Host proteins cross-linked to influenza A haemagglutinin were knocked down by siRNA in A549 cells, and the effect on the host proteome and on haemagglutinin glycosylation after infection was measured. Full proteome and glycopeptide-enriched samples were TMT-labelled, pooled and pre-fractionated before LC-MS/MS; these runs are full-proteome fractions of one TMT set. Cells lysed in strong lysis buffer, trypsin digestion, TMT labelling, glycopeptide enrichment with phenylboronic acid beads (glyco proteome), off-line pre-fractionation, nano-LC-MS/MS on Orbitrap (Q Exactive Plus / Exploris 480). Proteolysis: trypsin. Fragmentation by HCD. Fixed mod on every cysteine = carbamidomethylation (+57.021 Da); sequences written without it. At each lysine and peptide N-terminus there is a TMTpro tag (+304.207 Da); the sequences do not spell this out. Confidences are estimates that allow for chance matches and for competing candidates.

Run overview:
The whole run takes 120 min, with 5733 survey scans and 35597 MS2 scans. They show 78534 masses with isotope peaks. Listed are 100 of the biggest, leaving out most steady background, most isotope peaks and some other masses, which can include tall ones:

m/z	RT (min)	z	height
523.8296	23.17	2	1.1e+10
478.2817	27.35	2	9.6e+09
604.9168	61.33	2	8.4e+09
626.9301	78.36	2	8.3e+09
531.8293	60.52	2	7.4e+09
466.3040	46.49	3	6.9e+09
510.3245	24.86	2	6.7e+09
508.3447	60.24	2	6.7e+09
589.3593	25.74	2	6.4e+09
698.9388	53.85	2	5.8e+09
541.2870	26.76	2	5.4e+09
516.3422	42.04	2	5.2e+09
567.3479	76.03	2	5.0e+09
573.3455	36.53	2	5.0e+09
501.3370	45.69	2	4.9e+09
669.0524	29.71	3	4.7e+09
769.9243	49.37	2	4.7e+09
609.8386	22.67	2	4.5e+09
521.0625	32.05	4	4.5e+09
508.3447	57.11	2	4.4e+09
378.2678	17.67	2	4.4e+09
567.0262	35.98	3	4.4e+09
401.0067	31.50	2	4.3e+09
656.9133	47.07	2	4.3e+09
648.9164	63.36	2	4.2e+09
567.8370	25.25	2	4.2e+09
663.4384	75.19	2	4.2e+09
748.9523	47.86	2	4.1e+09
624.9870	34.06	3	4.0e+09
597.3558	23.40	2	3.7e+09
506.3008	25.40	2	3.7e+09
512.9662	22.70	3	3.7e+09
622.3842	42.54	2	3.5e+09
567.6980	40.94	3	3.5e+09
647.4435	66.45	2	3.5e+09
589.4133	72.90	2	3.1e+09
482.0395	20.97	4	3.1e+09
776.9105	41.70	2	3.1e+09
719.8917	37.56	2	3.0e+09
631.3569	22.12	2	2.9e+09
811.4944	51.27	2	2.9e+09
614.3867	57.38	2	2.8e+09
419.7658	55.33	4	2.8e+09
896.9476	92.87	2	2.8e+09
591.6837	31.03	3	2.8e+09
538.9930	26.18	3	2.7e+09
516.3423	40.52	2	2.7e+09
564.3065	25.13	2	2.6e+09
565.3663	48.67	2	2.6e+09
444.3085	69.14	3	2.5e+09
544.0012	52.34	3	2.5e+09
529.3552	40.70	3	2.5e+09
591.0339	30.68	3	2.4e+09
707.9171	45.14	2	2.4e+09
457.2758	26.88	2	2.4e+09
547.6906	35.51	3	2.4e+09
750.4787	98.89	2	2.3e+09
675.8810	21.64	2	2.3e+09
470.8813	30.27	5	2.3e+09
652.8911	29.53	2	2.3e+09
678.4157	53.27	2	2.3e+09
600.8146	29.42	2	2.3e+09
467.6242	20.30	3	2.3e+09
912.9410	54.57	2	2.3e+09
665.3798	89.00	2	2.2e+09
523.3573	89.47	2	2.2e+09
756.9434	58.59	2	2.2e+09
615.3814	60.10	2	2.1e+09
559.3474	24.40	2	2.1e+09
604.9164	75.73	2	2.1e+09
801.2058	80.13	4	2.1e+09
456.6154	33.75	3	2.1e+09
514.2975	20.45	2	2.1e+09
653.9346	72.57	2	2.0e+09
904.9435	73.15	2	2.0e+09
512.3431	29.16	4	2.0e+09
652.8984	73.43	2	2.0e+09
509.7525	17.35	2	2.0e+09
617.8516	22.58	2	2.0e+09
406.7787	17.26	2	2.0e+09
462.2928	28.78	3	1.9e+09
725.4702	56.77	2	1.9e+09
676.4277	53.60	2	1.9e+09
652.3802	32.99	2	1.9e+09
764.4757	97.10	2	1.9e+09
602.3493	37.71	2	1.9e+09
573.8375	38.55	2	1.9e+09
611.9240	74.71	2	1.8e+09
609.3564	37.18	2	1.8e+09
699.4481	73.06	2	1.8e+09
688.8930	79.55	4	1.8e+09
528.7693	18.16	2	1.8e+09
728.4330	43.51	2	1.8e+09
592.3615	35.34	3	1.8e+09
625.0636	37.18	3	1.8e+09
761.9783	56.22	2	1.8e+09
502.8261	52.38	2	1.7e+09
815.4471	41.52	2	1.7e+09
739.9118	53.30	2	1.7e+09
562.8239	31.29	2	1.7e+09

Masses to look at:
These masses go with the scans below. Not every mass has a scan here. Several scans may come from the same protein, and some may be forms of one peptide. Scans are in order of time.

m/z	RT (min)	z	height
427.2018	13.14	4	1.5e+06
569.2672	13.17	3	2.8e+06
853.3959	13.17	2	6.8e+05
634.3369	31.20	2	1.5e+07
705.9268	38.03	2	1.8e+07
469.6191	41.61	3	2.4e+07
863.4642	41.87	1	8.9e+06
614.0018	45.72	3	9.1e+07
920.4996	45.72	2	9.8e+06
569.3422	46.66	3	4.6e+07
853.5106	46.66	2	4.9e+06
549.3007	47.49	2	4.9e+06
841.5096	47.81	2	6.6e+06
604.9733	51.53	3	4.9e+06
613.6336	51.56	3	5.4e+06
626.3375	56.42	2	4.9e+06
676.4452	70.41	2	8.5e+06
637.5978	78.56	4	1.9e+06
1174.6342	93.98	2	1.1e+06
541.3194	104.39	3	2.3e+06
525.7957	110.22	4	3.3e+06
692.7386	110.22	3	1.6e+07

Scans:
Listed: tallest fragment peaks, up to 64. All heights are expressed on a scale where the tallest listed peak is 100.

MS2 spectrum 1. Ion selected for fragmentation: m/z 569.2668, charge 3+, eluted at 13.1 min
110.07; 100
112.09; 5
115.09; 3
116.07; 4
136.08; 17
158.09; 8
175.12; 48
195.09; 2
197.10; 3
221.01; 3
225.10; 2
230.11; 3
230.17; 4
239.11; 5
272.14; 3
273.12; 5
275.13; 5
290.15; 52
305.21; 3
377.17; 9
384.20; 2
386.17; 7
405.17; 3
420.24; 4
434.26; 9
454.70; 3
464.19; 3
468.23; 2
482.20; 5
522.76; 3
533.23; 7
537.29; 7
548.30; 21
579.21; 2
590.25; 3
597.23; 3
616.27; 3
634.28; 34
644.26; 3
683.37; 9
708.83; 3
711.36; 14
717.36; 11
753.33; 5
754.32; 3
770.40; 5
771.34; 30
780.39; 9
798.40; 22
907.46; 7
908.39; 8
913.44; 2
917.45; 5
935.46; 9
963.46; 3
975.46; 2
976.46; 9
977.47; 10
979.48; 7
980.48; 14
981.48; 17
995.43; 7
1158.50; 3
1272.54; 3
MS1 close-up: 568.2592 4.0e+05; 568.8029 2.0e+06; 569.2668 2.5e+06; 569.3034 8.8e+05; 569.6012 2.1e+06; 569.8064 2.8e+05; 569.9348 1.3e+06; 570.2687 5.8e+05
Top candidate: ENYSHHTQDDR - secure
From: TATA-binding protein-associated factor 2N (TAF15, Q92804)
Identified fragments: 110.07: imm(H), 112.09: imm(R-NH3), 136.08: imm(Y), 158.09: y1-NH3, 175.12: y1, 197.10: internal SH-CO, 225.10: internal SH, 230.11: internal TQ, 239.11: internal HT, 272.14: y2-H2O, 273.12: y2-NH3, 275.13: internal HH, 290.15: y2, 305.21: intact tag, 377.17: y6-H2O^2, 386.17: y6^2, 405.17: y3, 434.26: b1, 454.70: y7^2, 468.23: b5^2, 482.20: internal HTQD, 533.23: y4, 548.30: b2, 616.27: y5-H2O, 634.28: y5, 683.37: a3, 708.83: b9^2, 711.36: b3, 753.33: y6-H2O, 754.32: y6-NH3, 770.40: a4, 771.34: y6, 780.39: b4-H2O, 798.40: b4, 907.46: a5, 908.39: y7, 917.45: b5-H2O, 935.46: b5, 995.43: y8, 1158.50: y9, 1272.54: y10

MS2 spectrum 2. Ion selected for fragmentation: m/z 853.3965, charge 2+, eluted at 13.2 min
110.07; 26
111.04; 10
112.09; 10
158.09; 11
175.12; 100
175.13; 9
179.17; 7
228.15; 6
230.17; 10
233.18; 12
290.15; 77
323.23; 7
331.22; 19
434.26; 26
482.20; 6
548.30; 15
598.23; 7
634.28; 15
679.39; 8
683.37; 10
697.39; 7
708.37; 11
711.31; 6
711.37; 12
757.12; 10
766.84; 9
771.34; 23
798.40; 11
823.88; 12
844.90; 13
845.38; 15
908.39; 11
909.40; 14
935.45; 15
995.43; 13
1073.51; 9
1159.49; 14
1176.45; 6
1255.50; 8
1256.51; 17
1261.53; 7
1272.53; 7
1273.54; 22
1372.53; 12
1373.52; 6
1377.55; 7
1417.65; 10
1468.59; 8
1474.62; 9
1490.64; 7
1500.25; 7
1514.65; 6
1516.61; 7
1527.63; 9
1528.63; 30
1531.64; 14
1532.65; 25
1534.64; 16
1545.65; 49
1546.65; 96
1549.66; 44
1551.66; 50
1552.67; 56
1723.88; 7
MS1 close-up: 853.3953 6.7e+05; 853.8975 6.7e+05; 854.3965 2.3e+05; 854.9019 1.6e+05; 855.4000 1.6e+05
Same neutral mass as scan 1, at another charge and at about the same time. Recurring here: that scan's b5, y1, y2, y5, y6, y7, y8 and y10.
Top candidate: ENYSHHTQDDR - secure
From: TATA-binding protein-associated factor 2N (TAF15, Q92804)
Identified fragments: 110.07: imm(H), 112.09: imm(R-NH3), 158.09: y1-NH3, 175.12: y1, 290.15: y2, 434.26: b1, 482.20: internal HTQD, 548.30: b2, 634.28: y5, 683.37: a3, 711.37: b3, 771.34: y6, 798.40: b4, 844.90: p-NH3^2, 908.39: y7, 935.45: b5, 995.43: y8, 1255.50: y10-NH3, 1272.53: y10, 1514.65: b10-NH3

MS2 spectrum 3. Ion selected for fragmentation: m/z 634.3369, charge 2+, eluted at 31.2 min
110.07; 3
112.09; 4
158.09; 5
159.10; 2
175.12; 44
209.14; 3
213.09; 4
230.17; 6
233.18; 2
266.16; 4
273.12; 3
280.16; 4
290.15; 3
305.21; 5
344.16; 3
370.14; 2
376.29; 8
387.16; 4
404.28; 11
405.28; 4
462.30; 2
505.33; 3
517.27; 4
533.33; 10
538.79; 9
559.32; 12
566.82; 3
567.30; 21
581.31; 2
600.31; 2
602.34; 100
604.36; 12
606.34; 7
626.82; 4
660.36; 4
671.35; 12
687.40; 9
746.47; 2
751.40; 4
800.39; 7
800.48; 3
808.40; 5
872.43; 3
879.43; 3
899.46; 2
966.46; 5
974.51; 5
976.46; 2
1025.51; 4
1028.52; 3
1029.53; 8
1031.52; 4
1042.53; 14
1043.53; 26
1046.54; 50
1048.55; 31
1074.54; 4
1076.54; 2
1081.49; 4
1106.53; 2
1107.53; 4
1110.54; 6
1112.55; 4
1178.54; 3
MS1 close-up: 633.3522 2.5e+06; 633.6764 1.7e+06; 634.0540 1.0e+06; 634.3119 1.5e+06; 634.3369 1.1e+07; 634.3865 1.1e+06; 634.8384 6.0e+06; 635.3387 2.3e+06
Top candidate: VEAM[Oxidation]LNDR - secure
From: Amyloid-beta precursor protein (APP, P05067) (or a close relative)
Identified fragments: 112.09: imm(R-NH3), 158.09: y1-NH3, 175.12: y1, 273.12: y2-NH3, 290.15: y2, 305.21: intact tag, 376.29: a1, 387.16: y3-NH3, 404.28: b1, 505.33: a2, 517.27: y4, 533.33: b2, 600.31: y5-CH4SO, 602.34: p-CH4SO^2, 604.36: b3, 671.35: y6-CH4SO, 687.40: b4-CH4SO, 751.40: b4, 800.39: y7-CH4SO, 800.48: b5-CH4SO

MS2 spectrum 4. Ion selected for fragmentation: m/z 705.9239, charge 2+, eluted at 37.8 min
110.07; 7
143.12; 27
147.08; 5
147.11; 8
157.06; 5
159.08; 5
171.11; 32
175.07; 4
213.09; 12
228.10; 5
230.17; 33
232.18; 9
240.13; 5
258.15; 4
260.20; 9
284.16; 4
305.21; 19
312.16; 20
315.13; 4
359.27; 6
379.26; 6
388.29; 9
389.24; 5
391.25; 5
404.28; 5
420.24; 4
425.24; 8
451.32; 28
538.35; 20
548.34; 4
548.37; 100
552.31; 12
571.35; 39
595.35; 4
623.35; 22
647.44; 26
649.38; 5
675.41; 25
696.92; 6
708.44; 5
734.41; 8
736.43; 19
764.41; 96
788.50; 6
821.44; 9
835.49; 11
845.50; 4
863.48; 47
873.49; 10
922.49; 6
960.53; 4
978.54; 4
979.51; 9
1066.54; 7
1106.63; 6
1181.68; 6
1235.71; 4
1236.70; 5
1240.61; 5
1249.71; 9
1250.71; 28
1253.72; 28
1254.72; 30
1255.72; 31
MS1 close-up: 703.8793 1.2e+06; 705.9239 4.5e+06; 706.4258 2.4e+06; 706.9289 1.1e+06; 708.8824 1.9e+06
Top candidate: GW[Trp->Kynurenin]AIHSK - probable
From: Neuraminidase (NA, A0A8E4D537, Influenza A virus)
Identified fragments: 110.07: imm(H), 305.21: intact tag, 451.32: y1, 538.35: y2, 552.31: b2, 595.35: a3, 623.35: b3, 675.41: y3, 696.92: p-H2O^2, 708.44: a4, 736.43: b4, 788.50: y4, 845.50: a5, 873.49: b5, 960.53: b6

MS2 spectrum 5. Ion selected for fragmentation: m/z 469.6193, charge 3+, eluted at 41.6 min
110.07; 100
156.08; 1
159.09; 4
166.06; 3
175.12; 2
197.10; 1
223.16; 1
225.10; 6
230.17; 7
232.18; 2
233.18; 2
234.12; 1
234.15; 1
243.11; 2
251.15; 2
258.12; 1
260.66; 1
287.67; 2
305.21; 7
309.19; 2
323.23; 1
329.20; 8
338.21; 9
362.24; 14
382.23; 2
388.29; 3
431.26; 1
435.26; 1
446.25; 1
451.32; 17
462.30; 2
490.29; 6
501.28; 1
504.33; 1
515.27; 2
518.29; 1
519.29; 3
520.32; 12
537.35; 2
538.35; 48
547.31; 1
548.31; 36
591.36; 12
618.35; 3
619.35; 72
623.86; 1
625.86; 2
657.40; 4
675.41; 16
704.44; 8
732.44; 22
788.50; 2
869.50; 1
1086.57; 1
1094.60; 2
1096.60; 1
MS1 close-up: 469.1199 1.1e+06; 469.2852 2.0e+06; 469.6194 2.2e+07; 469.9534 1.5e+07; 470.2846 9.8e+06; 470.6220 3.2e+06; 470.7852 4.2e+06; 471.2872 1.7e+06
Against scan 4, this peptide measures about 4.00 Da lighter. Recurring here: that scan's y1, y2, y3 and y4. Moved by the same mass: scan 4's b2 to 548.31, b3 to 619.35, b4 to 732.44, b5 to 869.50.
Top candidate: GWAIHSK - secure
From: Neuraminidase (NA, A0A8E4D537, Influenza A virus)
Identified fragments: 110.07: imm(H), 159.09: imm(W), 197.10: internal HS-CO, 223.16: internal IH-CO, 225.10: internal HS, 251.15: internal IH, 258.12: internal WA, 305.21: intact tag, 329.20: y3-H2O^2, 338.21: y3^2, 362.24: b1, 435.26: b5^2, 451.32: y1, 520.32: a2, 538.35: y2, 548.31: b2, 591.36: a3, 619.35: b3, 657.40: y3-H2O, 675.41: y3, 704.44: a4, 732.44: b4, 788.50: y4, 869.50: b5

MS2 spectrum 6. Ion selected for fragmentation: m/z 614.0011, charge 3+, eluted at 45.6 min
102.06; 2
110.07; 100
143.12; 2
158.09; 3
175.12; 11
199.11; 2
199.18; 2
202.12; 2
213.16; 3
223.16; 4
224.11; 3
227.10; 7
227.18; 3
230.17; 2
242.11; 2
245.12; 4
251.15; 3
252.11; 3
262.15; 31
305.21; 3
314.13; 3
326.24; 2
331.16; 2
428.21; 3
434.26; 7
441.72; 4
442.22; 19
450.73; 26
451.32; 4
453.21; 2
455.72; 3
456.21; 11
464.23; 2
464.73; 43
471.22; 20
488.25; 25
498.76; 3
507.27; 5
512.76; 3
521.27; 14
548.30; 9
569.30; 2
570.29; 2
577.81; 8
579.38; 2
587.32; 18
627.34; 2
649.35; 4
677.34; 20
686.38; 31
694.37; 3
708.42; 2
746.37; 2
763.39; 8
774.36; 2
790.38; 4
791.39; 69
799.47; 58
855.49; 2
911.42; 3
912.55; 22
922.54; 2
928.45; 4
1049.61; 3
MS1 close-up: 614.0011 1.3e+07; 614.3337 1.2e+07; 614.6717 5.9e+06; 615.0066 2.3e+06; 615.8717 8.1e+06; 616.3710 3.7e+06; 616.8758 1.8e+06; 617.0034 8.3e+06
Top candidate: ENENHLLVVPESR - secure
From: Cyclin-dependent kinase 11A (CDK11A, Q9UQ88) (or a close relative)
Identified fragments: 102.06: imm(E), 110.07: imm(H), 158.09: y1-NH3, 175.12: y1, 199.11: internal PE-CO, 199.18: internal LL-CO, 213.16: internal LV, 223.16: internal HL-CO, 224.11: internal NH-CO, 227.10: internal PE, 227.18: internal LL, 245.12: y2-NH3, 251.15: internal HL, 252.11: internal NH, 262.15: y2, 305.21: intact tag, 314.13: internal PES, 326.24: internal LLV, 434.26: b1, 455.72: b5-H2O^2, 456.21: b5-NH3^2, 464.73: b5^2, 471.22: y4-NH3, 488.25: y4, 512.76: b6-NH3^2, 521.27: b6^2, 548.30: b2, 569.30: y5-H2O, 570.29: y5-NH3, 577.81: b7^2, 587.32: y5, 627.34: b8^2, 649.35: a3, 677.34: b3, 686.38: y6, 763.39: a4, 774.36: b4-NH3, 791.39: b4, 799.47: y7, 911.42: b5-NH3, 912.55: y8, 928.45: b5, 1049.61: y9

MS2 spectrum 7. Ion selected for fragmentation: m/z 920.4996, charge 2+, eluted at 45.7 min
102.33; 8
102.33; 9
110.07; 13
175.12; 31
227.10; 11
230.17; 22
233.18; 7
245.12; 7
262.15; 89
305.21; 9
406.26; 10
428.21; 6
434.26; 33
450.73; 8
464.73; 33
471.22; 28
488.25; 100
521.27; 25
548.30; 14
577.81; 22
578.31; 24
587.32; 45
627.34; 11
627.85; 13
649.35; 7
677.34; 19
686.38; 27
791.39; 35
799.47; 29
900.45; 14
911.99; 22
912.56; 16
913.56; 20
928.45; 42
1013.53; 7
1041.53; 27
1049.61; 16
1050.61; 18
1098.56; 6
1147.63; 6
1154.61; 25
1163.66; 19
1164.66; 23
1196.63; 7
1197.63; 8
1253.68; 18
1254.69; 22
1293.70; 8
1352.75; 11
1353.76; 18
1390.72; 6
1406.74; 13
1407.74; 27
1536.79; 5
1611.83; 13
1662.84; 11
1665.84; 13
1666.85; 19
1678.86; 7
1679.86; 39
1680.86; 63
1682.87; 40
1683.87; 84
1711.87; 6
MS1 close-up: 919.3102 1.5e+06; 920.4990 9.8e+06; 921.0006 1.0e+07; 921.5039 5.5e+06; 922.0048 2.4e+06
Same neutral mass as scan 6, in a different charge state and at about the same time. Shared peaks include that scan's y1, y2, y4, y5, y6, y7, y8 and y9.
Top candidate: ENENHLLVVPESR - secure
From: Cyclin-dependent kinase 11A (CDK11A, Q9UQ88) (or a close relative)
Identified fragments: 110.07: imm(H), 175.12: y1, 227.10: internal PE, 245.12: y2-NH3, 262.15: y2, 305.21: intact tag, 406.26: a1, 434.26: b1, 471.22: y4-NH3, 488.25: y4, 521.27: b6^2, 548.30: b2, 577.81: b7^2, 578.31: b7^2 isotope, 587.32: y5, 627.34: b8^2, 627.85: b8^2 isotope, 649.35: a3, 677.34: b3, 686.38: y6, 791.39: b4, 799.47: y7, 900.45: a5, 911.99: p-NH3^2, 912.56: y8, 928.45: b5, 1013.53: a6, 1041.53: b6, 1049.61: y9, 1050.61: y9 isotope, 1154.61: b7, 1163.66: y10, 1164.66: y10 isotope, 1253.68: b8, 1254.69: b8 isotope, 1352.75: b9, 1353.76: b9 isotope, 1406.74: y12

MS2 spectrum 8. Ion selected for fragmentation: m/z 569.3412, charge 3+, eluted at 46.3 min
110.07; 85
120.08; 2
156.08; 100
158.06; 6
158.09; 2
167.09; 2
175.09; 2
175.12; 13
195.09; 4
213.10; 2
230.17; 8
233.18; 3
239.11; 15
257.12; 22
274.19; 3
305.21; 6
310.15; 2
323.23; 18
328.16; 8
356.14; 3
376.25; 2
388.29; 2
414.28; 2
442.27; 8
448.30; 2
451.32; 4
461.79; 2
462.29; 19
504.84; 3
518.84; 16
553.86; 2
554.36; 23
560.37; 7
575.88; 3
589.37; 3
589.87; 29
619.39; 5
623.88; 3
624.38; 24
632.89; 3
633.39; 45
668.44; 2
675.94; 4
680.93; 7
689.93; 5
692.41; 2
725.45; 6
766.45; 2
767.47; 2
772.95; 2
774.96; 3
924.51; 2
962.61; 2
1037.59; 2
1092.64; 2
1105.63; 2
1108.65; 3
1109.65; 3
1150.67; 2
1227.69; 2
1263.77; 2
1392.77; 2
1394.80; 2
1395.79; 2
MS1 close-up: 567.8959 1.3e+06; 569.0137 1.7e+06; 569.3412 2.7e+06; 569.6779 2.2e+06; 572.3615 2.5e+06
Top candidate: KGEIAASIATH - secure
From: Protein SCO1 homolog, mitochondrial (SCO1, O75880)
Identified fragments: 110.07: imm(H), 156.08: y1, 239.11: y2-H2O, 257.12: y2, 305.21: intact tag, 310.15: y3-H2O, 328.16: y3, 462.29: b3^2, 518.84: b4^2, 554.36: b5^2, 589.87: b6^2, 624.38: b7-H2O^2, 633.39: b7^2, 680.93: b8-H2O^2, 689.93: b8^2, 725.45: b9^2, 767.47: b10-NH3^2

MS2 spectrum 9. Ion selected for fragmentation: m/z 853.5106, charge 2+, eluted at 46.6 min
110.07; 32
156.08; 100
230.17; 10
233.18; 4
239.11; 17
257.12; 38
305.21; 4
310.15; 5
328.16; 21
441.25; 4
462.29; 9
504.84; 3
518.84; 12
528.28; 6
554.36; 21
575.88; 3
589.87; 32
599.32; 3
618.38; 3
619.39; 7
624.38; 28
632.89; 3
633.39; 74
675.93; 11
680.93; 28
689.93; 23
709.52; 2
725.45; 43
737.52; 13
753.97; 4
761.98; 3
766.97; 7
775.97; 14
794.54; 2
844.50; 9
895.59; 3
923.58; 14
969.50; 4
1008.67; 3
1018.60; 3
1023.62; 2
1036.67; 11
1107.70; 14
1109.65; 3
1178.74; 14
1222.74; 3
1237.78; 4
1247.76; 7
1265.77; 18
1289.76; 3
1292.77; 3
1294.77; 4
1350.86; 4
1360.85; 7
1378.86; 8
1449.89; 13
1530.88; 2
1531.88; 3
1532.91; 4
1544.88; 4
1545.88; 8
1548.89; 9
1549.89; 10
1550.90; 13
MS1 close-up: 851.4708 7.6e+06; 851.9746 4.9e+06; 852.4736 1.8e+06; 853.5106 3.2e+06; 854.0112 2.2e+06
The same neutral mass as scan 8, at another charge and at about the same time. The peaks in common include that scan's b5^2, b6^2, b7^2, b8^2, b9^2, y1, y2 and y3.
Top candidate: KGEIAASIATH - secure
From: Protein SCO1 homolog, mitochondrial (SCO1, O75880)
Identified fragments: 110.07: imm(H), 156.08: y1, 239.11: y2-H2O, 257.12: y2, 305.21: intact tag, 310.15: y3-H2O, 328.16: y3, 441.25: y4, 528.28: y5, 554.36: b5^2, 589.87: b6^2, 599.32: y6, 624.38: b7-H2O^2, 633.39: b7^2, 680.93: b8-H2O^2, 689.93: b8^2, 709.52: a1, 725.45: b9^2, 737.52: b1, 766.97: b10-H2O^2, 775.97: b10^2, 794.54: b2, 844.50: p-H2O^2, 895.59: a3, 923.58: b3, 969.50: y10, 1008.67: a4, 1036.67: b4, 1107.70: b5, 1178.74: b6, 1237.78: a7, 1247.76: b7-H2O, 1265.77: b7, 1350.86: a8, 1360.85: b8-H2O, 1378.86: b8, 1449.89: b9

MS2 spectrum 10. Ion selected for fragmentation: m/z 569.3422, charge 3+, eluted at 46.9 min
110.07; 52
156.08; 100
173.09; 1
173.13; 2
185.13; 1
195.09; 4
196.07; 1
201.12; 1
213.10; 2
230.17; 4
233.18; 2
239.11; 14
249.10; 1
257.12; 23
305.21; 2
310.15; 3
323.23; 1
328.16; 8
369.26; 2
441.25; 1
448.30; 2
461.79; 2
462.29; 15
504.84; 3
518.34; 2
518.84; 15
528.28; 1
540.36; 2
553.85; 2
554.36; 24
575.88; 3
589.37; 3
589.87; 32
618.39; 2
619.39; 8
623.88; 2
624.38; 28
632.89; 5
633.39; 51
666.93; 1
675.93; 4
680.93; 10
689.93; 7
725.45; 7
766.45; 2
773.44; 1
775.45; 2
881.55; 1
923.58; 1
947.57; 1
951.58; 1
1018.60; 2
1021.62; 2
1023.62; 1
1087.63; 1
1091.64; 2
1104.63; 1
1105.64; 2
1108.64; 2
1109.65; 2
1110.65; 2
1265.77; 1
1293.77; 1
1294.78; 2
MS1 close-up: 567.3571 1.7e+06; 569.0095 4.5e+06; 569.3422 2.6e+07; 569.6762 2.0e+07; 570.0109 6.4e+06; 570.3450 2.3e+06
The same neutral mass as scan 9, at another charge and at about the same time. Recurring here: that scan's b7^2, b8^2, b9^2, y1, y2, y3, y4 and y5.
Top candidate: KGEIAASIATH - secure
From: Protein SCO1 homolog, mitochondrial (SCO1, O75880)
Identified fragments: 110.07: imm(H), 156.08: y1, 173.09: internal AT, 173.13: internal SI-CO, 185.13: internal IA, 201.12: internal SI, 239.11: y2-H2O, 257.12: y2, 305.21: intact tag, 310.15: y3-H2O, 328.16: y3, 369.26: b1^2, 441.25: y4, 462.29: b3^2, 518.84: b4^2, 528.28: y5, 554.36: b5^2, 589.87: b6^2, 624.38: b7-H2O^2, 633.39: b7^2, 680.93: b8-H2O^2, 689.93: b8^2, 725.45: b9^2, 923.58: b3, 1265.77: b7

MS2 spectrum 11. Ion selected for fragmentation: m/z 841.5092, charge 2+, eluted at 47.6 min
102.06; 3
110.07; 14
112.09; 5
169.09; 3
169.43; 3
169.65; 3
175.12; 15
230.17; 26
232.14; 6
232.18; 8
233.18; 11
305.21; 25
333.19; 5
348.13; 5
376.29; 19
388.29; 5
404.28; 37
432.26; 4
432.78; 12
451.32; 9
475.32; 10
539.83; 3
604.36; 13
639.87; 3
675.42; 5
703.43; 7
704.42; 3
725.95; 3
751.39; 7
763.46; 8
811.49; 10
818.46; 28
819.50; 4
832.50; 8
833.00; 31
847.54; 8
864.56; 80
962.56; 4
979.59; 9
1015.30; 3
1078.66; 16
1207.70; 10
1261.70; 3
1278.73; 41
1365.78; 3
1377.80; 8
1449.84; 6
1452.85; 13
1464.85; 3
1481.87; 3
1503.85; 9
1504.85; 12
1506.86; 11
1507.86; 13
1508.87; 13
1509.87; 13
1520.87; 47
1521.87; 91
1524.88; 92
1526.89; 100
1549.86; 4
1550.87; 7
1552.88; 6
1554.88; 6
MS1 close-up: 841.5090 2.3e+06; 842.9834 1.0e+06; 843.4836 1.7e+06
Top candidate: no confident match

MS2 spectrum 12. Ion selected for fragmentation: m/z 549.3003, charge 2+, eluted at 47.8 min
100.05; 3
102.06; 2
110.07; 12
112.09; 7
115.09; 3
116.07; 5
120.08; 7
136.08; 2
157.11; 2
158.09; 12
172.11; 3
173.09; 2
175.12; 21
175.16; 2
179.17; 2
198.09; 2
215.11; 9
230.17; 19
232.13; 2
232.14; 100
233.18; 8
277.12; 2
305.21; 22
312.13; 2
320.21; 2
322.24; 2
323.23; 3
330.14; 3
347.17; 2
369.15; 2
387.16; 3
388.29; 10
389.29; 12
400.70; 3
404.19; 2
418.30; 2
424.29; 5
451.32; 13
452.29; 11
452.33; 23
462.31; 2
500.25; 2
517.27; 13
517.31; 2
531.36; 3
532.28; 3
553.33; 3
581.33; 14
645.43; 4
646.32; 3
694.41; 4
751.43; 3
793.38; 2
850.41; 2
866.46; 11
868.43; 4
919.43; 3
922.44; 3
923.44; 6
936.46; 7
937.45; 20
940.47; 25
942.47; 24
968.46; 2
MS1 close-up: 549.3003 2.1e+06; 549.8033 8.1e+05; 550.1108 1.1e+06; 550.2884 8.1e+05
Top candidate: FELGDGR - secure
From: Cyclin-dependent kinase 11A (CDK11A, Q9UQ88) (or a close relative)
Identified fragments: 102.06: imm(E), 112.09: imm(R-NH3), 120.08: imm(F), 157.11: y1-H2O, 158.09: y1-NH3, 175.12: y1, 215.11: y2-NH3, 232.14: y2, 305.21: intact tag, 330.14: y3-NH3, 347.17: y3, 387.16: y4-NH3, 404.19: y4, 424.29: a1, 452.29: b1, 500.25: y5-NH3, 517.27: y5, 553.33: a2, 581.33: b2, 646.32: y6, 694.41: b3, 751.43: b4, 866.46: b5

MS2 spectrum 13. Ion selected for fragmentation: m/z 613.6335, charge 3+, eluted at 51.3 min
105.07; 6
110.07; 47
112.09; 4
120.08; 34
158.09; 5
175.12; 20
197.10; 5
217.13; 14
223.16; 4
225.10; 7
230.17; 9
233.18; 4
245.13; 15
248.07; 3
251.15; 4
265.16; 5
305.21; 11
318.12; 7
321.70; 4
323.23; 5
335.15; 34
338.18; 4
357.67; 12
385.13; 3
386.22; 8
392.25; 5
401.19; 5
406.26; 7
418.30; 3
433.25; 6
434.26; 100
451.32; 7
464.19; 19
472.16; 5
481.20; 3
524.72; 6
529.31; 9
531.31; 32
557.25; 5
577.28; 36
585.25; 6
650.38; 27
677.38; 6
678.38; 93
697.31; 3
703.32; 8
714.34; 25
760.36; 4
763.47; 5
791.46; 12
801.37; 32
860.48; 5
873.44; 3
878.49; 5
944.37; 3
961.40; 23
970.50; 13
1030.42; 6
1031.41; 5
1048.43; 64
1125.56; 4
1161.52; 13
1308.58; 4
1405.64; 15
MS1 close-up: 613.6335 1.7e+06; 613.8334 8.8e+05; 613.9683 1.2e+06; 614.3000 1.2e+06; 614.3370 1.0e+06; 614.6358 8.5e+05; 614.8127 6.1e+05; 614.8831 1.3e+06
Top candidate: EPFISCSHLECR - secure
From: Neuraminidase (NA, A0A8E4D537, Influenza A virus)
Identified fragments: 110.07: imm(H), 112.09: imm(R-NH3), 120.08: imm(F), 158.09: y1-NH3, 175.12: y1, 197.10: internal SH-CO, 217.13: internal PF-CO, 223.16: internal HL-CO, 225.10: internal SH, 245.13: internal PF, 248.07: internal SC, 251.15: internal HL, 305.21: intact tag, 318.12: y2-NH3, 335.15: y2, 338.18: internal SHL, 357.67: y5^2, 385.13: internal CSH, 401.19: y6^2, 406.26: a1, 434.26: b1, 464.19: y3, 472.16: internal SCSH, 481.20: y7^2, 524.72: y8^2, 531.31: b2, 577.28: y4, 650.38: a3, 678.38: b3, 697.31: y5-NH3, 703.32: y11^2, 714.34: y5, 763.47: a4, 791.46: b4, 801.37: y6, 860.48: b5-H2O, 878.49: b5, 944.37: y7-NH3, 961.40: y7, 1030.42: y8-H2O, 1031.41: y8-NH3, 1048.43: y8, 1125.56: b7, 1161.52: y9, 1308.58: y10, 1405.64: y11

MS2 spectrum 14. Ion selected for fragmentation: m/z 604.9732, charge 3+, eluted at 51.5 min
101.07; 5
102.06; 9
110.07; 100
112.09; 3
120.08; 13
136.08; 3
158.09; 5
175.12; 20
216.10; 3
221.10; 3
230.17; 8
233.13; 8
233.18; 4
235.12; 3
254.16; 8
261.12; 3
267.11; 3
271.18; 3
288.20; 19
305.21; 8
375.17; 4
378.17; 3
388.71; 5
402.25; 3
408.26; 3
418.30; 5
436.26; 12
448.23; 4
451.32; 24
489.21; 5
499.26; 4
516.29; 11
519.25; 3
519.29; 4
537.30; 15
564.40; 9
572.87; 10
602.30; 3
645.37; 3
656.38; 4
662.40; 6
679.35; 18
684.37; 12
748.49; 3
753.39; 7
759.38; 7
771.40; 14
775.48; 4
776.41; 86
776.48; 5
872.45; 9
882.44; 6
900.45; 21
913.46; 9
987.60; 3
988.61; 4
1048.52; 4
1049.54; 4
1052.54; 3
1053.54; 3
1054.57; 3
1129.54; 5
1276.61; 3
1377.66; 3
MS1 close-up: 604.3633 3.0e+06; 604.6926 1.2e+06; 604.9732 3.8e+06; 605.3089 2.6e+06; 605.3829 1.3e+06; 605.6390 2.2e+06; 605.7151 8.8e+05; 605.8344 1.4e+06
Top candidate: MTFSEHPYNNLR - secure
From: Cyclin-dependent kinase 11A (CDK11A, Q9UQ88) (or a close relative)
Identified fragments: 102.06: imm(E), 110.07: imm(H), 112.09: imm(R-NH3), 120.08: imm(F), 136.08: imm(Y), 158.09: y1-NH3, 175.12: y1, 233.13: internal PY-CO, 235.12: internal HP, 261.12: internal PY, 267.11: internal EH, 271.18: y2-NH3, 288.20: y2, 305.21: intact tag, 375.17: internal PYN, 388.71: y6^2, 402.25: y3, 408.26: a1, 436.26: b1, 489.21: internal PYNN, 499.26: y4-NH3, 516.29: y4, 519.25: b6^2, 519.29: b2-H2O, 537.30: b2, 602.30: internal PYNNL, 656.38: a3, 679.35: y5, 684.37: b3, 753.39: b4-H2O, 759.38: y6-NH3, 771.40: b4, 776.41: y6, 872.45: a5, 882.44: b5-H2O, 900.45: b5, 913.46: y7, 1129.54: y9, 1276.61: y10, 1377.66: y11

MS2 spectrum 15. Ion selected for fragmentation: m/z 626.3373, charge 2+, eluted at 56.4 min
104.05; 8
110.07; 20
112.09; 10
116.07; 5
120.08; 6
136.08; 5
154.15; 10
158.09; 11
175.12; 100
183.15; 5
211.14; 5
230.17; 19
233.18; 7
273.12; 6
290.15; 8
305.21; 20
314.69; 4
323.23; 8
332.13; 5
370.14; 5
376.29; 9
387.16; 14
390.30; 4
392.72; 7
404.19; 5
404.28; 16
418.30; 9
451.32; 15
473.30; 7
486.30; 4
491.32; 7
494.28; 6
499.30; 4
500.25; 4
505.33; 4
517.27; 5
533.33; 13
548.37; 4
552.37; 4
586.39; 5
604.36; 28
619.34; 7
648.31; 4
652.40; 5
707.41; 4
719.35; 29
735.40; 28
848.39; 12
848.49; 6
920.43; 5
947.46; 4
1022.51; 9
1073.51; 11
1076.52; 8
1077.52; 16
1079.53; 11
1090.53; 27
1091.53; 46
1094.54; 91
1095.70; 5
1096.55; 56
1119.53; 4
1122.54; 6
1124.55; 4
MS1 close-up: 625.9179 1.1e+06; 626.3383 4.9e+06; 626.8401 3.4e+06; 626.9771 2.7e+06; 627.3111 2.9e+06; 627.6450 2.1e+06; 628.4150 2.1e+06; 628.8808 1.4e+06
Against scan 3, the neutral mass is about 16.00 Da lighter. Recurring here: that scan's b1, b2, b3, y1, y2 and y4. Shifted by that mass: that scan's b4 to 735.40.
Top candidate: VEAMLNDR - secure
From: Amyloid-beta precursor protein (APP, P05067) (or a close relative)
Identified fragments: 104.05: imm(M), 112.09: imm(R-NH3), 158.09: y1-NH3, 175.12: y1, 273.12: y2-NH3, 290.15: y2, 305.21: intact tag, 332.13: internal EAM, 376.29: a1, 387.16: y3-NH3, 404.19: y3, 404.28: b1, 500.25: y4-NH3, 505.33: a2, 517.27: y4, 533.33: b2, 604.36: b3, 648.31: y5, 707.41: a4, 719.35: y6, 735.40: b4, 848.39: y7, 848.49: b5

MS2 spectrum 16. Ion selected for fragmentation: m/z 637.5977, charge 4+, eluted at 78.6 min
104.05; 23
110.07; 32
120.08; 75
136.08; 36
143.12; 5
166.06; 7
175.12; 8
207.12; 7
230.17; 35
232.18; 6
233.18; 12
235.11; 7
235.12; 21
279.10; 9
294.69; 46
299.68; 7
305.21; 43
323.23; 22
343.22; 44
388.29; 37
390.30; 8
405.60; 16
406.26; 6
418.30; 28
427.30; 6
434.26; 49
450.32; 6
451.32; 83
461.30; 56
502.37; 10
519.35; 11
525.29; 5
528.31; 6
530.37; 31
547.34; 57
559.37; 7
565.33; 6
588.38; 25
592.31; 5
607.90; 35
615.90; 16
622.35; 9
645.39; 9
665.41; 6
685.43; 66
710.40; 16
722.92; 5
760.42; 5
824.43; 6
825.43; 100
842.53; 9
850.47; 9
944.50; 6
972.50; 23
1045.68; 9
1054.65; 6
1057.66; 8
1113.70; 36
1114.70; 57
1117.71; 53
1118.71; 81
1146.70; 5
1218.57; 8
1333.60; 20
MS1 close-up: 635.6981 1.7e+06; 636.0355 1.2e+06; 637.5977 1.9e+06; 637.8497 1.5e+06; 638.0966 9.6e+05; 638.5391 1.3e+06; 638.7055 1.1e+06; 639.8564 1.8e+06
Top candidate: EIYDFMDDPKPHK - secure
From: Phosphatidylserine synthase 2 (PTDSS2, Q9BVG9)
Identified fragments: 104.05: imm(M), 110.07: imm(H), 120.08: imm(F), 136.08: imm(Y), 207.12: internal PH-CO, 235.12: internal PH, 279.10: internal YD, 294.69: y2^2, 305.21: intact tag, 343.22: y3^2, 405.60: y5^3, 406.26: a1, 434.26: b1, 451.32: y1, 502.37: internal PK-CO, 519.35: a2, 530.37: internal PK, 547.34: b2, 559.37: y4^2, 588.38: y2, 607.90: y5^2, 645.39: internal DPK, 665.41: y6^2, 685.43: y3, 710.40: b3, 722.92: y7^2, 760.42: internal DDPK, 825.43: b4, 944.50: a5, 972.50: b5, 1218.57: b7, 1333.60: b8

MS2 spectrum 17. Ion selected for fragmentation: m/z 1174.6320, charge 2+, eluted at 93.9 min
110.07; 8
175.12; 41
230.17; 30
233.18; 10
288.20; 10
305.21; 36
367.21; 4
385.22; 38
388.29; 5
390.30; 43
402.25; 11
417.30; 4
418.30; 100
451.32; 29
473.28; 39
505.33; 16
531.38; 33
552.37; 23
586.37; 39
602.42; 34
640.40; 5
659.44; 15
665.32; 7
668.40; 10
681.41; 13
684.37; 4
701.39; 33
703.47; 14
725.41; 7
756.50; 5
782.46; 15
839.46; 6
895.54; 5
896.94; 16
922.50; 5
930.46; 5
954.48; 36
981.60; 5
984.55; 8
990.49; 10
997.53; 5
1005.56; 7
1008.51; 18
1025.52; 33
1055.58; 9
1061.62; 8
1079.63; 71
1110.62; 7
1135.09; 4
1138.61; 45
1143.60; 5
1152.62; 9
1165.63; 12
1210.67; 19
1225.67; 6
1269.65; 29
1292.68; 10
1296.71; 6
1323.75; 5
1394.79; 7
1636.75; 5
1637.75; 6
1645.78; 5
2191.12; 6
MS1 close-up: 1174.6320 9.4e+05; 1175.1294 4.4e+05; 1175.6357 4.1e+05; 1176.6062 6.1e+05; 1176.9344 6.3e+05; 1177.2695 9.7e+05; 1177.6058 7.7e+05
Top candidate: ISYGNDALMPSLTETK - probable
From: Amyloid-beta precursor protein (APP, P05067)
Identified fragments: 305.21: intact tag, 390.30: a1, 418.30: b1, 451.32: y1, 505.33: b2, 552.37: y2, 640.40: a3, 668.40: b3, 681.41: y3, 725.41: b4, 782.46: y4, 839.46: b5, 895.54: y5, 954.48: b6, 997.53: a7, 1025.52: b7, 1061.62: y7-H2O, 1079.63: y7, 1110.62: a8, 1138.61: b8, 1165.63: p-H2O^2, 1210.67: y8, 1269.65: b9, 1323.75: y9, 1394.79: y10

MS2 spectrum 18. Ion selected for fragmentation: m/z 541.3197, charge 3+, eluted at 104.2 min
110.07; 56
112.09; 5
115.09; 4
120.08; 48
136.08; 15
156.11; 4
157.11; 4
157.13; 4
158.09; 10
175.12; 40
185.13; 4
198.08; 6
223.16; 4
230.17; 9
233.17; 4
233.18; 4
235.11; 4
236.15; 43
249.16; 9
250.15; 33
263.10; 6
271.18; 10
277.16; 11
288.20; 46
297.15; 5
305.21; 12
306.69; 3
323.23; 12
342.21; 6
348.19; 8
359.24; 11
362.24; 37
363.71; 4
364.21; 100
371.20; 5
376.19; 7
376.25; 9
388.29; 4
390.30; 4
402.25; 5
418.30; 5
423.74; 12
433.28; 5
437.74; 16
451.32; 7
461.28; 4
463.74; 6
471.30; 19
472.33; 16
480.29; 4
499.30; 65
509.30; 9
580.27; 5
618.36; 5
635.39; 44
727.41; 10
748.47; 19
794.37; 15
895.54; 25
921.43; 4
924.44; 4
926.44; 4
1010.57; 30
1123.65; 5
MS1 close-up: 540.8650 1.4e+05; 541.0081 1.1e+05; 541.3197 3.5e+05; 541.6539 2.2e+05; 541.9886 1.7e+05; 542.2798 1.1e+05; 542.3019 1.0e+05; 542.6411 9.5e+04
Top candidate: GHIDFIYLALR - secure
From: Evolutionarily conserved signaling intermediate in Toll pathway, mitochondrial (ECSIT, Q9BQ95)
Identified fragments: 110.07: imm(H), 112.09: imm(R-NH3), 120.08: imm(F), 136.08: imm(Y), 157.11: y1-H2O, 157.13: internal LA-CO, 158.09: y1-NH3, 175.12: y1, 185.13: internal LA, 235.11: internal DF-CO, 249.16: internal IY-CO, 250.15: b2^2, 263.10: internal DF, 271.18: y2-NH3, 277.16: internal IY, 288.20: y2, 305.21: intact tag, 306.69: b3^2, 342.21: y3-NH3, 348.19: internal YLA, 359.24: y3, 362.24: b1, 364.21: b4^2, 376.19: internal IDF, 437.74: b5^2, 461.28: internal IYLA, 471.30: a2, 472.33: y4, 499.30: b2, 618.36: y5-NH3, 635.39: y5, 727.41: b4, 748.47: y6, 895.54: y7, 1010.57: y8, 1123.65: y9

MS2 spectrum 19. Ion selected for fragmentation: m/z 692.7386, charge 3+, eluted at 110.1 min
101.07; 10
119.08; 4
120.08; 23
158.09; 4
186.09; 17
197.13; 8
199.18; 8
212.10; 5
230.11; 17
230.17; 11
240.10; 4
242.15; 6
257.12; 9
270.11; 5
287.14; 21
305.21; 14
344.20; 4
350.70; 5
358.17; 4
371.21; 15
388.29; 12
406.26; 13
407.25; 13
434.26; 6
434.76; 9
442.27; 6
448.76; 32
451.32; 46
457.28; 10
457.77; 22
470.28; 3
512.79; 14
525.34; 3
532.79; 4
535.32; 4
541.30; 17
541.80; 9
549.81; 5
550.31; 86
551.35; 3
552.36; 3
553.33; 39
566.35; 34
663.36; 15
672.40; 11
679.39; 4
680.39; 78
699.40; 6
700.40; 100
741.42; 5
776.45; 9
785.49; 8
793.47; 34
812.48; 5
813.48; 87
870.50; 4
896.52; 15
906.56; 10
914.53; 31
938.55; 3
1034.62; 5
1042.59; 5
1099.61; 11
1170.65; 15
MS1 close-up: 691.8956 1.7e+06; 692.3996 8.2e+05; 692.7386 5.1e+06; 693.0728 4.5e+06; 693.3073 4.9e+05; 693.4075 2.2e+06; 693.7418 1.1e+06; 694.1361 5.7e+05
Top candidate: TFFLTQGALLNDK - favoured; or TFFLTQGALINDK - outside chance
From: Neuraminidase (NA, A0A8E4D537, Influenza A virus)
Identified fragments for the first candidate: 101.07: imm(Q), 120.08: imm(F), 158.09: internal QG-CO, 186.09: internal QG, 212.10: internal TQ-H2O, 230.11: internal TQ, 242.15: internal GAL, 257.12: internal QGA, 287.14: internal TQG, 305.21: intact tag, 358.17: internal TQGA, 406.26: b1, 451.32: y1, 525.34: a2, 535.32: b2-H2O, 553.33: b2, 566.35: y2, 663.36: y3-NH3, 672.40: a3, 680.39: y3, 700.40: b3, 776.45: y4-NH3, 785.49: a4, 793.47: y4, 813.48: b4, 896.52: b5-H2O, 906.56: y5, 914.53: b5, 1034.62: y7, 1042.59: b6, 1099.61: b7, 1170.65: b8

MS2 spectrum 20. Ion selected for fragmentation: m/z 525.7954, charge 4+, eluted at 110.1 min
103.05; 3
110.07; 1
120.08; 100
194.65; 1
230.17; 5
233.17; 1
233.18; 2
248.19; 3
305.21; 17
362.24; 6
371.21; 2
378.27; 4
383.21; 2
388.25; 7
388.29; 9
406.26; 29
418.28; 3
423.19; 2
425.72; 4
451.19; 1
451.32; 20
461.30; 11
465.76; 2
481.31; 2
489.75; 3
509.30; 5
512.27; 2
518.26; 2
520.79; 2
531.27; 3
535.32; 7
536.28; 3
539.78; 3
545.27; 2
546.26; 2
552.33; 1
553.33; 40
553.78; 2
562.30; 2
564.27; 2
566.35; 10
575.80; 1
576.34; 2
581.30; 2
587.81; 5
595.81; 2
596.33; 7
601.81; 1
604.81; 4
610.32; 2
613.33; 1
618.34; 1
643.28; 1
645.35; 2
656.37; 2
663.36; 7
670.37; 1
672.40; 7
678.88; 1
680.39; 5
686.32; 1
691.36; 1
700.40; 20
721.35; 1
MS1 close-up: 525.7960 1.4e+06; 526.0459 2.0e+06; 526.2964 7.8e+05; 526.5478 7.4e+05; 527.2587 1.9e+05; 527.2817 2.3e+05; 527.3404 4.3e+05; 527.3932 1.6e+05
Top candidate: unassigned

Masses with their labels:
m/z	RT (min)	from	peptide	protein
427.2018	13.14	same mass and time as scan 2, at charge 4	ENYSHHTQDDR	TAF15
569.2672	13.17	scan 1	ENYSHHTQDDR	TAF15
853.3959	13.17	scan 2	ENYSHHTQDDR	TAF15
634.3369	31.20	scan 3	VEAM[Oxidation]LNDR	APP (or a close relative)
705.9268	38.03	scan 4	GW[Trp->Kynurenin]AIHSK	Neuraminidase (A0A8E4D537)
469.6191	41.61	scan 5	GWAIHSK	Neuraminidase (A0A8E4D537)
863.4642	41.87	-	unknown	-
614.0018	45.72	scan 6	ENENHLLVVPESR	CDK11A (or a close relative)
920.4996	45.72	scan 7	ENENHLLVVPESR	CDK11A (or a close relative)
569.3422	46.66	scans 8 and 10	KGEIAASIATH	SCO1
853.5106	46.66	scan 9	KGEIAASIATH	SCO1
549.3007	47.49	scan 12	FELGDGR	CDK11A (or a close relative)
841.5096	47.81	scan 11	unknown	-
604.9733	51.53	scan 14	MTFSEHPYNNLR	CDK11A (or a close relative)
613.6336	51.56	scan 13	EPFISCSHLECR	Neuraminidase (A0A8E4D537)
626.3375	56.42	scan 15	VEAMLNDR	APP (or a close relative)
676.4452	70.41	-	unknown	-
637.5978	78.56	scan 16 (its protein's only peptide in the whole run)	EIYDFMDDPKPHK	PTDSS2 (rests on one peptide)
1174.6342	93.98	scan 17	ISYGNDALMPSLTETK	APP
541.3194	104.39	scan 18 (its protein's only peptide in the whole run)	GHIDFIYLALR	ECSIT (rests on one peptide)
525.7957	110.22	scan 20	unknown	-
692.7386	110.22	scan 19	TFFLTQGALLNDK (I or L uncertain)	Neuraminidase (A0A8E4D537)

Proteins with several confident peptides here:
- Scans 3, 15 and 17: 2 peptides of Amyloid-beta precursor protein (APP, P05067). These scans cover residues 461-468 and 586-601 of its 770 residues. 1 of the peptides could also come from a close relative.
- Scans 4, 5, 13 and 19: 3 peptides of Neuraminidase (NA, A0A8E4D537, Influenza A virus). These scans cover residues 96-102 and 119-143 of its 469 residues.
- Scans 6, 7, 12 and 14: 3 peptides of Cyclin-dependent kinase 11A (CDK11A, Q9UQ88). These scans cover residues 231-237, 352-364 and 662-673 of its 783 residues. Each could also come from a close relative.